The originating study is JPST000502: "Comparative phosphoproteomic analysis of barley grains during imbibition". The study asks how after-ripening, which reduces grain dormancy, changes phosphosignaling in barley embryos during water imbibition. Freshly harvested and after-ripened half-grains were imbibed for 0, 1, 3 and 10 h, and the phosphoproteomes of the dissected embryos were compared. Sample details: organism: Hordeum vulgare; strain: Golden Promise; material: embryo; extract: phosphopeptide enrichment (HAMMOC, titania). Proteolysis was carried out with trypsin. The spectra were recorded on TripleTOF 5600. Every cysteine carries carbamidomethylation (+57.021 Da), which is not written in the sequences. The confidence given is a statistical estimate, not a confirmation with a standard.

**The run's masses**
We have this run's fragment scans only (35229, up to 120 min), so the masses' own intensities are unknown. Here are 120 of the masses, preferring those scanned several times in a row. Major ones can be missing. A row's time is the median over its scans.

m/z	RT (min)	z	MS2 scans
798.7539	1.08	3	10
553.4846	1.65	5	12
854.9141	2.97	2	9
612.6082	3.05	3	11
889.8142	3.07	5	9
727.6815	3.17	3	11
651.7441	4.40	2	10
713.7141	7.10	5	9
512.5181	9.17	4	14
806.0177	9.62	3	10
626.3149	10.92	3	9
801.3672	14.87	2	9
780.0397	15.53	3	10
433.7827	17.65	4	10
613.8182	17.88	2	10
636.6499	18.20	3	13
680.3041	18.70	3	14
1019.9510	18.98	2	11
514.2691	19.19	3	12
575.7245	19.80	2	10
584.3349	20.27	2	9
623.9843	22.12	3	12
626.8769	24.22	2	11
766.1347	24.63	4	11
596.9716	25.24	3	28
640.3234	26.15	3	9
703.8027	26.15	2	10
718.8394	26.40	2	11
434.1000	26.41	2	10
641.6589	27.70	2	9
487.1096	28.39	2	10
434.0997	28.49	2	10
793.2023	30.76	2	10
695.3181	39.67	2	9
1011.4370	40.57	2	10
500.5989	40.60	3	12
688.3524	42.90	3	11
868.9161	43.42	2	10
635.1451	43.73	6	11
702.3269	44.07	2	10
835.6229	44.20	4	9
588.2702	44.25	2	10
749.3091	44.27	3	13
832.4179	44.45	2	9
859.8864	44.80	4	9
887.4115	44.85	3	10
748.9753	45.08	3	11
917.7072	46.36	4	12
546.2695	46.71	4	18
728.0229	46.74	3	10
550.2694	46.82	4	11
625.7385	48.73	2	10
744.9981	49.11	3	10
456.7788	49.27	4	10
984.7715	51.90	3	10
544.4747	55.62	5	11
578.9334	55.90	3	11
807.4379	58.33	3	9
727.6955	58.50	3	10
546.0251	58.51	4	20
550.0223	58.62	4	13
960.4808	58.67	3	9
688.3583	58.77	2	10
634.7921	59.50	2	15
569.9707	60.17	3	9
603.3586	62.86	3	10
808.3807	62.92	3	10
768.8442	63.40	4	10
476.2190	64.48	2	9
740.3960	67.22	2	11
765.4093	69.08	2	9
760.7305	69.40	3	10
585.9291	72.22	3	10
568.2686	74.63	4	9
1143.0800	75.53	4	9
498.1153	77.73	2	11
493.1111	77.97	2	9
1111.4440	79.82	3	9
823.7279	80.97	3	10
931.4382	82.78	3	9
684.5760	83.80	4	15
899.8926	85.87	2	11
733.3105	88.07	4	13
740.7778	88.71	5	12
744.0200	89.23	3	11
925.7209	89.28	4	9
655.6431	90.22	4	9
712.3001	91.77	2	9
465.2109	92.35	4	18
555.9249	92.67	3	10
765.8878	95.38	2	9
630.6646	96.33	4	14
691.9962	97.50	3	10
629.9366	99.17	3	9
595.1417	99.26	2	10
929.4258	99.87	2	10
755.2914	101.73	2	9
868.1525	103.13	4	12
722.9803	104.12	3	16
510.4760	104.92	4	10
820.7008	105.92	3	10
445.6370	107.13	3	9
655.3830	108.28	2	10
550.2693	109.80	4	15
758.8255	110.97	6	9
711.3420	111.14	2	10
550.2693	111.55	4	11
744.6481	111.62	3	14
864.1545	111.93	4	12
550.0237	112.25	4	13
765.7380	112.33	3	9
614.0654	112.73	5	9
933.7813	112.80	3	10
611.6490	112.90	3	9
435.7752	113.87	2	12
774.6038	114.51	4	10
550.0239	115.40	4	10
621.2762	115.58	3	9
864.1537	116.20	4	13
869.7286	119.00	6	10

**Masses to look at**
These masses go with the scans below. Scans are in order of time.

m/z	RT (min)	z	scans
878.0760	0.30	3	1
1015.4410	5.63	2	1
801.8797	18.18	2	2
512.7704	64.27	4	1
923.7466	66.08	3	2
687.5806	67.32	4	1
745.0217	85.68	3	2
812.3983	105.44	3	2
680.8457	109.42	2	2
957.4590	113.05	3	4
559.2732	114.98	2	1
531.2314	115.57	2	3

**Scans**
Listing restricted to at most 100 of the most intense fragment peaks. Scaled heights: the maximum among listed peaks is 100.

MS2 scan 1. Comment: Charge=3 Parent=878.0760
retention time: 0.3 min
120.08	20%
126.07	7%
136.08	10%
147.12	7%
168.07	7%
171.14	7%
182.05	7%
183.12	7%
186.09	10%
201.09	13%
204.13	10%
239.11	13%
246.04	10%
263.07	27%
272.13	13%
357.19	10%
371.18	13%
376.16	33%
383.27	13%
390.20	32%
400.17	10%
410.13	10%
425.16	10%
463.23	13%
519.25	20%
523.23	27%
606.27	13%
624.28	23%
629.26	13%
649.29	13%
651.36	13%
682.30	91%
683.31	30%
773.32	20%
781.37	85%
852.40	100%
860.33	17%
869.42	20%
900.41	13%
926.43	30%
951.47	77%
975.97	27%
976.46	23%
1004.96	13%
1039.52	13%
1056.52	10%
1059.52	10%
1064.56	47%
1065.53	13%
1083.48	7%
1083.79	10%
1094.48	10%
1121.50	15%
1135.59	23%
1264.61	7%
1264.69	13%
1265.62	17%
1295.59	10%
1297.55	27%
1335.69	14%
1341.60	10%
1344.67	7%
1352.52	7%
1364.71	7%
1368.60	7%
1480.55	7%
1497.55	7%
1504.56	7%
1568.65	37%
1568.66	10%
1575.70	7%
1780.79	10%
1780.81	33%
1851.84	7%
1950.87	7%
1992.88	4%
Assignment: DM(ox)LFTTSQDNQAEALVAVYEGEGK (99%)
Peak annotations:
852.40 → y(8)
682.30 → y(6)
781.37 → y(7)
951.47 → y(9)
1064.56 → y(10)
1568.65 → b(14)
1780.81 → b(16)
390.20 → y(4)
263.07 → b(2)
1297.55 → b(11)
523.23 → b(4)
1135.59 → y(11)
624.28 → b(5)
120.08 → immonium F
1335.69 → y(13)
606.27 → b(5)-H2O
1004.96 → y(19)^2
136.08 → immonium Y
204.13 → y(2)
1851.84 → b(17)

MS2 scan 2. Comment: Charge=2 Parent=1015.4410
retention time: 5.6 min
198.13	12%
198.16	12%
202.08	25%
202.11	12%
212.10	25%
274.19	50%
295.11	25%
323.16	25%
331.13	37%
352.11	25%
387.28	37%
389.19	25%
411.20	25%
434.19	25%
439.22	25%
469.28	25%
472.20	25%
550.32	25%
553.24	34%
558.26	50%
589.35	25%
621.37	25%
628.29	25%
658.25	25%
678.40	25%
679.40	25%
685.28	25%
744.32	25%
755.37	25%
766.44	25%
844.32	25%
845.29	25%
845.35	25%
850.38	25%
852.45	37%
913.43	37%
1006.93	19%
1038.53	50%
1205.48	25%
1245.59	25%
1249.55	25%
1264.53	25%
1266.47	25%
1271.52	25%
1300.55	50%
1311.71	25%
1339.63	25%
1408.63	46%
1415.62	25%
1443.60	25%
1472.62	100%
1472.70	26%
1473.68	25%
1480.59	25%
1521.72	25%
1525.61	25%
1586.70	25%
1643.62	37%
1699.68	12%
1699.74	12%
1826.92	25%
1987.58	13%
Assignment: NSENLGDDM(ox)GESSGAYIVR (99%)
Peak annotations:
1472.62 → y(14)
274.19 → y(2)
1038.53 → y(10)
331.13 → b(3)
852.45 → y(8)
1643.62 → b(16)
202.08 → b(2)
621.37 → y(5)
678.40 → y(6)
850.38 → y(16)^2
1415.62 → y(13)
1521.72 → y(15)-CH4SO
1006.93 → p-NH3^2
1699.74 → y(16)

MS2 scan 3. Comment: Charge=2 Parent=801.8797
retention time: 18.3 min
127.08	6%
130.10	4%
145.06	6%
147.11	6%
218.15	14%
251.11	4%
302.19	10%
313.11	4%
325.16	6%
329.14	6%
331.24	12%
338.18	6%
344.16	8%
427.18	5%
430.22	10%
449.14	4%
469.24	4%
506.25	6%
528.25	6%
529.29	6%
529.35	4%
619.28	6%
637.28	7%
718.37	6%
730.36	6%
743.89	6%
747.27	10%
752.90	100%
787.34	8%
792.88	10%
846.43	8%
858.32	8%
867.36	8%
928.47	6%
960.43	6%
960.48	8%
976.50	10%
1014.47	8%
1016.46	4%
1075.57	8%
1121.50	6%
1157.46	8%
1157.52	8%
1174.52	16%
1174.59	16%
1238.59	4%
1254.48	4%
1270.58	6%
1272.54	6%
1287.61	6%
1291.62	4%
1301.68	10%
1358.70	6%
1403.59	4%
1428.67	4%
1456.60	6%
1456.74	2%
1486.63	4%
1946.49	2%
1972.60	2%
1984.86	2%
Assignment: GRFS(ph)VTSENVDLAK (90%)
Peak annotations:
752.90 → p-H3PO4^2
218.15 → y(2)
331.24 → y(3)
976.50 → y(9)
792.88 → p-H2O^2
430.22 → b(4)-H3PO4
1075.57 → y(10)
1157.52 → b(10)
846.43 → b(8)-H3PO4
960.48 → b(9)-H3PO4
1272.54 → b(11)
147.11 → y(1)
1358.70 → b(13)-H3PO4
529.29 → b(5)-H3PO4

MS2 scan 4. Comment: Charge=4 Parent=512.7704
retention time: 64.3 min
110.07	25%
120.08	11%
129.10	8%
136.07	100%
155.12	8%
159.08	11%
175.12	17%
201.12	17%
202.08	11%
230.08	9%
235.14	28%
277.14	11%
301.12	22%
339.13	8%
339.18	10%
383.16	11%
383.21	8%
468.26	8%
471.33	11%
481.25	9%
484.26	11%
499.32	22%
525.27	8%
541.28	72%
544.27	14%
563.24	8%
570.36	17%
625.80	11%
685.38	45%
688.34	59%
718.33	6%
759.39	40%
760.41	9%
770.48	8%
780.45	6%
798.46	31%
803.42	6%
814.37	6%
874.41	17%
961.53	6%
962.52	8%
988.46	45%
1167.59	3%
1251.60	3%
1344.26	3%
Assignment: KLASVADLYVNDAFGTAHR (99%)
Peak annotations:
136.07 → immonium Y
541.28 → y(5)
688.34 → y(6)
988.46 → y(9)
685.38 → b(7)
759.39 → y(7)
798.46 → b(8)
110.07 → immonium H
499.32 → b(5)
175.12 → y(1)
570.36 → b(6)
874.41 → y(8)
544.27 → y(10)^2
159.08 → int AS
202.08 → int ND-CO
120.08 → immonium F
484.26 → y(4)
625.80 → y(11)^2
230.08 → int ND
383.21 → y(3)
770.48 → a(8)
780.45 → b(8)-H2O
961.53 → b(9)

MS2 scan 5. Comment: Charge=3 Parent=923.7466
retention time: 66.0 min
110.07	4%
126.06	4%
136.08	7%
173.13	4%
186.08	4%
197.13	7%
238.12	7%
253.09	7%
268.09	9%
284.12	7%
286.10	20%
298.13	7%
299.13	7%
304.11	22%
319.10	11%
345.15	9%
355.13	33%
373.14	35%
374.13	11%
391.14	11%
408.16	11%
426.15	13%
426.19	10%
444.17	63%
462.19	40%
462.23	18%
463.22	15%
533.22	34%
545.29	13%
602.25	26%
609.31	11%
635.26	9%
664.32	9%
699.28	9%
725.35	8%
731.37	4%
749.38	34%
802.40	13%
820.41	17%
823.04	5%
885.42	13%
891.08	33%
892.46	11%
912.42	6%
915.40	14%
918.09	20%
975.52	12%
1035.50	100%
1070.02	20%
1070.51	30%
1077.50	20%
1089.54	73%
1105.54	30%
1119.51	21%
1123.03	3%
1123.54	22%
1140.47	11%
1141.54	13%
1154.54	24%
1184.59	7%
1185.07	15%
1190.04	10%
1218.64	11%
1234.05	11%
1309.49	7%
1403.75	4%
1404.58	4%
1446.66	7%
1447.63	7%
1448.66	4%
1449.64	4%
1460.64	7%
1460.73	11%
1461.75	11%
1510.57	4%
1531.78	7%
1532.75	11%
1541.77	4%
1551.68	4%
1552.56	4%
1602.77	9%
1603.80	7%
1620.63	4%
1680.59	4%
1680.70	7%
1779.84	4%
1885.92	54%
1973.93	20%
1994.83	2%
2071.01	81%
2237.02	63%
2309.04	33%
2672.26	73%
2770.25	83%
Assignment: (ac)-SSSSAAS(ph)PSPADAAGGEKPTAAPFGSWR (95%)
Peak annotations:
1035.50 → y(21)^2
1089.54 → y(10)
2237.02 → y(22)
444.17 → b(5)-H2O
1885.92 → y(19)
462.19 → b(5)
373.14 → b(4)-H2O
749.38 → y(6)
533.22 → b(6)
891.08 → p-H3PO4^3
1105.54 → y(23)-H3PO4^2
602.25 → b(7)-H3PO4
1154.54 → y(23)^2
304.11 → b(3)
1070.02 → y(22)-H3PO4^2
286.10 → b(3)-H2O
820.41 → y(7)
802.40 → y(7)-H2O
1140.47 → b(13)-H3PO4
391.14 → b(4)
1460.73 → y(14)
1190.04 → y(24)^2
1602.77 → y(16)
699.28 → b(8)-H3PO4
1531.78 → y(15)
1309.49 → b(14)
284.12 → int PAD
1184.59 → y(25)-H3PO4^2
1680.70 → b(18)
1552.56 → b(17)
731.37 → y(6)-H2O

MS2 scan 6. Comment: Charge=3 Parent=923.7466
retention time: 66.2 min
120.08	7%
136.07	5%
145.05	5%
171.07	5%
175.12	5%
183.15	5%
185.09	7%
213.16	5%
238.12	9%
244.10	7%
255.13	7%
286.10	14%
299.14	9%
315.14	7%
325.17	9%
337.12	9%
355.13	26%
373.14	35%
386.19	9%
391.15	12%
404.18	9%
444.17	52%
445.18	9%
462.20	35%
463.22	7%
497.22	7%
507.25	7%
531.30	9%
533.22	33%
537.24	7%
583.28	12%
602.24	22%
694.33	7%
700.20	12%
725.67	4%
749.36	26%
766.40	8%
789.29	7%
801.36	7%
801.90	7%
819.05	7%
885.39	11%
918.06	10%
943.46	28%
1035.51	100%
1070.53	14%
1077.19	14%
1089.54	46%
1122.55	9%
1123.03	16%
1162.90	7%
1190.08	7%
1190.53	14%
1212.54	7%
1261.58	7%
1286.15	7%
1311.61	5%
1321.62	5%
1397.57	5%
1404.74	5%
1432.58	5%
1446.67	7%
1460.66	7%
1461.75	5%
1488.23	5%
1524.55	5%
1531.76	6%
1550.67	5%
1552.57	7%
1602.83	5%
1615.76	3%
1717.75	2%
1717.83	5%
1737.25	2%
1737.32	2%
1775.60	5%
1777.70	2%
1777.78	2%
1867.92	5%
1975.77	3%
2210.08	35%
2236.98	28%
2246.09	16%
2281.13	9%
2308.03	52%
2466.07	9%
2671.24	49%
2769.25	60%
Same precursor as scan 5 and at about the same time. The peaks in common include that scan's b(4), b(6), b(17), y(6), y(10), y(15), y(21)^2 and y(22).
Assignment: (ac)-SSSSAAS(ph)PSPADAAGGEKPTAAPFGSWR (95%)
Peak annotations:
1035.51 → y(21)^2
444.17 → b(5)-H2O
2308.03 → y(23)
1089.54 → y(10)
373.14 → b(4)-H2O
2210.08 → y(23)-H3PO4
533.22 → b(6)
2236.98 → y(22)
943.46 → y(19)^2
749.36 → y(6)
602.24 → b(7)-H3PO4
286.10 → b(3)-H2O
391.15 → b(4)
918.06 → p-NH3^3
2281.13 → y(24)-H3PO4
2466.07 → y(25)
120.08 → immonium F
185.09 → int PS
801.90 → y(16)^2
1552.57 → b(17)
1531.76 → y(15)
175.12 → y(1)
1311.61 → y(27)-H2O^2
1717.83 → y(17)
1867.92 → y(19)-H2O
1777.70 → b(19)

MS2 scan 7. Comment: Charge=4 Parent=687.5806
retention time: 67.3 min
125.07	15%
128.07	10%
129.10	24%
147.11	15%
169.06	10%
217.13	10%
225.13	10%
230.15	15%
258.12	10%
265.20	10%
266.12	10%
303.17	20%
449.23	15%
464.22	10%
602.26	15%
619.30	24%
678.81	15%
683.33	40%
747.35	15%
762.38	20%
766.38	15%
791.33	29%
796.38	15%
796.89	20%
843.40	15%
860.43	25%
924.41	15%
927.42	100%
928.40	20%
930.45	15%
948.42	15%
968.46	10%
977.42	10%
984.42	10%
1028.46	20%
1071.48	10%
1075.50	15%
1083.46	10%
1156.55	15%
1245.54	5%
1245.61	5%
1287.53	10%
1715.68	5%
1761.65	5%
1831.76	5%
Assignment: TKYDDFHLLNGSTVQTPFM(ox)SSTNK (90%)
Peak annotations:
927.42 → y(8)
683.33 → p-NH3^4
860.43 → b(15)^2
619.30 → y(11)-H2O^2
1028.46 → y(9)
147.11 → y(1)
230.15 → b(2)
449.23 → y(4)
747.35 → y(20)^3
796.38 → b(14)^2
1156.55 → y(10)
464.22 → y(8)^2

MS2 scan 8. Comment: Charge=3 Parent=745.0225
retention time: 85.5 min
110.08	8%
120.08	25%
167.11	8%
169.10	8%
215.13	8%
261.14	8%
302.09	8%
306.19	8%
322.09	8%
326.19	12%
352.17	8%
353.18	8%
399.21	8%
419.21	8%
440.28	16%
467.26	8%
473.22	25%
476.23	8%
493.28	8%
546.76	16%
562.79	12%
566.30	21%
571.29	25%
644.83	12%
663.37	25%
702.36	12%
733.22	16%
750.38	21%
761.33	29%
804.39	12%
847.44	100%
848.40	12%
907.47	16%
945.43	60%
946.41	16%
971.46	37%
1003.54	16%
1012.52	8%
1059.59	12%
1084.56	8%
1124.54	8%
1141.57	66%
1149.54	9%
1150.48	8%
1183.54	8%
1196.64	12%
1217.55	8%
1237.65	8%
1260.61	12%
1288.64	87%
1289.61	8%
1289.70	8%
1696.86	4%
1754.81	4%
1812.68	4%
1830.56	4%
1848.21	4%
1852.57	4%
Assignment: DM(ox)LRPDLNIGFPSPGS(ph)PPAR (90%)
Peak annotations:
847.44 → y(9)-H3PO4
1288.64 → b(11)
1141.57 → b(10)
945.43 → y(9)
971.46 → b(8)
761.33 → y(7)
473.22 → y(9)^2
571.29 → b(10)^2
120.08 → immonium F
750.38 → y(8)-H3PO4
566.30 → y(6)-H3PO4
907.47 → b(8)-CH4SO
644.83 → b(11)^2
848.40 → b(16)-H3PO4^2
1084.56 → b(9)
1124.54 → b(10)-NH3

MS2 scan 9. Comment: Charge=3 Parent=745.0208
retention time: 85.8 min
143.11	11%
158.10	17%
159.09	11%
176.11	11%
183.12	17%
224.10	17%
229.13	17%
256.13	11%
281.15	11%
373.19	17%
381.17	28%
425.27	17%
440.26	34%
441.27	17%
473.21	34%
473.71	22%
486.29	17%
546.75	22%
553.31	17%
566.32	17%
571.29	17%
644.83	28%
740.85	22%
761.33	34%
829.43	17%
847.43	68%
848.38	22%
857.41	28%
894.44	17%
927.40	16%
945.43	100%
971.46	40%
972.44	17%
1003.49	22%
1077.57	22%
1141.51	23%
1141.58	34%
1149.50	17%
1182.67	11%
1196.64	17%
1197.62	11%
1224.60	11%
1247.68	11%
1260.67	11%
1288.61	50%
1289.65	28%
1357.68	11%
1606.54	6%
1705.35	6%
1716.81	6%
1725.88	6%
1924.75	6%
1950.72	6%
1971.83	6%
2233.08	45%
The same precursor as scan 8 and at about the same time. The peaks in common include that scan's b(8), b(10), b(10)^2, b(11), b(11)^2, y(7), y(9) and y(9)^2.
Assignment: DM(ox)LRPDLNIGFPSPGS(ph)PPAR (90%)
Peak annotations:
945.43 → y(9)
847.43 → y(9)-H3PO4
1288.61 → b(11)
971.46 → b(8)
1141.58 → b(10)
473.21 → y(9)^2
440.26 → y(4)
761.33 → y(7)
381.17 → y(7)^2
644.83 → b(11)^2
857.41 → b(7)
546.75 → y(10)^2
848.38 → y(8)
1077.57 → b(10)-CH4SO
158.10 → y(1)-NH3
229.13 → y(2)-NH3
571.29 → b(10)^2
829.43 → a(7)
1149.50 → y(11)
927.40 → y(9)-H2O

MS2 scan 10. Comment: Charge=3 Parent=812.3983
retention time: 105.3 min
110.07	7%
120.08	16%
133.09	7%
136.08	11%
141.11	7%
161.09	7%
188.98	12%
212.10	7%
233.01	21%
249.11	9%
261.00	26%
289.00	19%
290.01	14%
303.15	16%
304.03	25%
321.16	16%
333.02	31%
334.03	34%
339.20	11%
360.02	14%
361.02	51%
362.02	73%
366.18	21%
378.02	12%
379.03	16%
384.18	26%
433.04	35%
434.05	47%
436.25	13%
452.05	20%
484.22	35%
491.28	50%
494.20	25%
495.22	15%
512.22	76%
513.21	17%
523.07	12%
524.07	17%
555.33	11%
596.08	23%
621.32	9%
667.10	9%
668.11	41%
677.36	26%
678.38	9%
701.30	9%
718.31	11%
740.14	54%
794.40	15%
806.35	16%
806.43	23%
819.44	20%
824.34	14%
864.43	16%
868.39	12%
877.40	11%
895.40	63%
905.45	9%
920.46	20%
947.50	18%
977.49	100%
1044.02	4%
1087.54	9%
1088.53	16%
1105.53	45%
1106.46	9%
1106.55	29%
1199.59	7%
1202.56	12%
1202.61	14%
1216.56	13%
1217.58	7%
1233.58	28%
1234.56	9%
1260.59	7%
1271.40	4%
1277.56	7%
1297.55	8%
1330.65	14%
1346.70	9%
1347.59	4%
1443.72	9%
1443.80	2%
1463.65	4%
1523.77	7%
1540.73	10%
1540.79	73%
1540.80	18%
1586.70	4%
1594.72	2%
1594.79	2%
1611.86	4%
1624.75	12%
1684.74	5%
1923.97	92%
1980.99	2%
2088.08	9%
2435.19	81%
Assignment: GGSFYPGGTAPPLQQGGWWGTSVK (99%)
Peak annotations:
977.49 → y(9)
1923.97 → y(19)
2435.19 → p
512.22 → b(5)
1540.79 → y(14)
895.40 → b(10)
491.28 → y(5)
1105.53 → y(10)
1233.58 → y(11)
677.36 → y(6)
494.20 → b(5)-H2O
806.43 → y(15)^2
920.46 → y(8)
806.35 → b(9)-H2O
120.08 → immonium F
1088.53 → y(10)-NH3
495.22 → int SFYP
824.34 → b(9)
1330.65 → b(14)
1216.56 → y(11)-NH3
136.08 → immonium Y
339.20 → int PLQ
877.40 → b(10)-H2O
905.45 → y(18)-NH3^2
1087.54 → y(10)-H2O
1443.72 → y(13)
1346.70 → y(12)
212.10 → int PGG
1523.77 → y(14)-NH3
1611.86 → y(15)
1044.02 → y(20)^2
1594.79 → y(15)-NH3

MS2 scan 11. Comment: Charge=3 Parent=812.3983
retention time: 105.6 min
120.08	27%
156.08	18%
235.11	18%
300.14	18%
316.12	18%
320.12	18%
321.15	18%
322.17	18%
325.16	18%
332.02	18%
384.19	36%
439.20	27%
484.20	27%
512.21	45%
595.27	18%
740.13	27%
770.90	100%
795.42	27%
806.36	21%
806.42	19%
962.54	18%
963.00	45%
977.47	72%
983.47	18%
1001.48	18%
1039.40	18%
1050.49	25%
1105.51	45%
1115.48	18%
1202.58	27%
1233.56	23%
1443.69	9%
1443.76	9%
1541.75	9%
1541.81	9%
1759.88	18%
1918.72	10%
Same precursor as scan 10 and at about the same time. Shared peaks include scan 10's b(5), y(9) and y(15)^2.
Assignment: GGSFYPGGTAPPLQQGGWWGTSVK (90%)
Peak annotations:
770.90 → y(14)^2
977.47 → y(9)
512.21 → b(5)
120.08 → immonium F
1202.58 → b(13)
806.42 → y(15)^2

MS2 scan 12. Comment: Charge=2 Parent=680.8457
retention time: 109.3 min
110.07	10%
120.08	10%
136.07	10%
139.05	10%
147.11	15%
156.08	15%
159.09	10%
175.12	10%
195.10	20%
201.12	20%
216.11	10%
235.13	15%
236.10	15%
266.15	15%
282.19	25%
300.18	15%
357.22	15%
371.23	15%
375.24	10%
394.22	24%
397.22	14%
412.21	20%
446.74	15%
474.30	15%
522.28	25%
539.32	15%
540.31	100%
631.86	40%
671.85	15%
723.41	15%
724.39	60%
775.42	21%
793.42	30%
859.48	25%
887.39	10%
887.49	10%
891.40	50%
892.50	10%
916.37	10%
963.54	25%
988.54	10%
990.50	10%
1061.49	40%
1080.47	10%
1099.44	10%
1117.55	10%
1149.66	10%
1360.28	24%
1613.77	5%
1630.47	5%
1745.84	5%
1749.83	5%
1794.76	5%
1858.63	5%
Assignment: ISVAVS(ph)PSPPAQK (99%)
Peak annotations:
540.31 → y(5)
724.39 → y(7)
891.40 → y(8)
631.86 → p-H3PO4^2
1061.49 → y(10)
793.42 → y(8)-H3PO4
963.54 → y(10)-H3PO4
201.12 → b(2)
147.11 → y(1)
266.15 → int PPA
371.23 → b(4)
446.74 → y(9)-H3PO4^2
539.32 → b(6)-H3PO4
671.85 → p-H2O^2
723.41 → b(8)-H3PO4
892.50 → y(9)-H3PO4
988.54 → b(11)-H3PO4

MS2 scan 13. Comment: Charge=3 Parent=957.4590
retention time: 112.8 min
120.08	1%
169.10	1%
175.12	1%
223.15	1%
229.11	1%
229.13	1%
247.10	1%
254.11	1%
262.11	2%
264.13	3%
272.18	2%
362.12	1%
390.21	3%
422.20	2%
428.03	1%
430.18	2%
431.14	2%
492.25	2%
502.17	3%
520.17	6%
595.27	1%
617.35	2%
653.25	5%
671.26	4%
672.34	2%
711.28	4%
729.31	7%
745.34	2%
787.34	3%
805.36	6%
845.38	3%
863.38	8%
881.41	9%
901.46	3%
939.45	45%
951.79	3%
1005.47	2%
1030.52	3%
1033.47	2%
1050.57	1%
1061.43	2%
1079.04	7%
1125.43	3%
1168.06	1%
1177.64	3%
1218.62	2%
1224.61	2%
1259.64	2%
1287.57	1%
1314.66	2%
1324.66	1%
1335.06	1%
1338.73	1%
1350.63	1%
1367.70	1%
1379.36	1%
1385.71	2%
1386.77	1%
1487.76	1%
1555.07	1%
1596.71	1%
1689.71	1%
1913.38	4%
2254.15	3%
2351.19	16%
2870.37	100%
Assignment: APS(ph)PSPPPPASGAQYAHQFLNTALSQR (75%); else APSPS(ph)PPPPASGAQYAHQFLNTALSQR (15%)
The peaks do not settle the modification site.
Peak annotations for the first candidate:
2870.37 → p
2351.19 → y(22)
1079.04 → y(20)^2
520.17 → b(5)
502.17 → b(5)-H2O
951.79 → p-NH3^3
1177.64 → y(10)
1030.52 → y(19)^2
2254.15 → y(21)
390.21 → y(3)
422.20 → b(5)-H3PO4
1224.61 → b(14)-H3PO4
1259.64 → y(24)-NH3^2
1385.71 → y(12)
120.08 → immonium F
169.10 → b(2)
175.12 → y(1)
1367.70 → y(12)-H2O

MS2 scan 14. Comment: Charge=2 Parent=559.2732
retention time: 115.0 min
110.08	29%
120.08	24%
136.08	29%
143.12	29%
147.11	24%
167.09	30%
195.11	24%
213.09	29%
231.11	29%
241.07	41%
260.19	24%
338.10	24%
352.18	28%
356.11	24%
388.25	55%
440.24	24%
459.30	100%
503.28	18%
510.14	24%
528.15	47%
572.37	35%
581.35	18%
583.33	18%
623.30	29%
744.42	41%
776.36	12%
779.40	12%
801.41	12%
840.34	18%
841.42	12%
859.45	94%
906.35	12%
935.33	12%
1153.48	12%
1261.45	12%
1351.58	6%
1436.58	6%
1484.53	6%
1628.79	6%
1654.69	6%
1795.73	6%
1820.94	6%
Assignment: EEDGDLAGALK (99%)
Peak annotations:
859.45 → y(9)
388.25 → y(4)
528.15 → b(5)-H2O
744.42 → y(8)
572.37 → y(6)
260.19 → y(2)
356.11 → b(3)-H2O
840.34 → b(9)-H2O

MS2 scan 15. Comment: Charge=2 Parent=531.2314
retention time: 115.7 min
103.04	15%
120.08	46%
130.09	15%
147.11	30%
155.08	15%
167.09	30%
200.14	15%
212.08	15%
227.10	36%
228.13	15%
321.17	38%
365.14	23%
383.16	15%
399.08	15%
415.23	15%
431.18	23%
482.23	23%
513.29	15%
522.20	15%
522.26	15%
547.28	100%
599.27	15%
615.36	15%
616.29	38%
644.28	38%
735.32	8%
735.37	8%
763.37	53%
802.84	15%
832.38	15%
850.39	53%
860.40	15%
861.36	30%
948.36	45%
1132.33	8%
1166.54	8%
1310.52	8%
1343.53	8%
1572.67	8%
Assignment: LSFS(ph)PESSK (95%)
Peak annotations:
547.28 → y(5)
850.39 → y(8)-H3PO4
763.37 → y(7)-H3PO4
120.08 → immonium F
948.36 → y(8)
616.29 → y(6)-H3PO4
321.17 → y(3)
147.11 → y(1)
431.18 → y(7)^2
482.23 → p-H3PO4^2
130.09 → y(1)-NH3

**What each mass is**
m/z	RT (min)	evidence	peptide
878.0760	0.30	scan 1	DM(ox)LFTTSQDNQAEALVAVYEGEGK
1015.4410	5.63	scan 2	NSENLGDDM(ox)GESSGAYIVR
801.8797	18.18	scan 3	GRFS(ph)VTSENVDLAK
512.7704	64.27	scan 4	KLASVADLYVNDAFGTAHR
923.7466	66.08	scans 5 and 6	(ac)-SSSSAAS(ph)PSPADAAGGEKPTAAPFGSWR
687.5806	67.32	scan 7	TKYDDFHLLNGSTVQTPFM(ox)SSTNK
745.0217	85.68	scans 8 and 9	DM(ox)LRPDLNIGFPSPGS(ph)PPAR
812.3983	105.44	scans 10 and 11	GGSFYPGGTAPPLQQGGWWGTSVK
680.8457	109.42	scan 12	ISVAVS(ph)PSPPAQK
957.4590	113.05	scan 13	APS(ph)PSPPPPASGAQYAHQFLNTALSQR (site uncertain)
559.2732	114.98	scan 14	EEDGDLAGALK
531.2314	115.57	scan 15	LSFS(ph)PESSK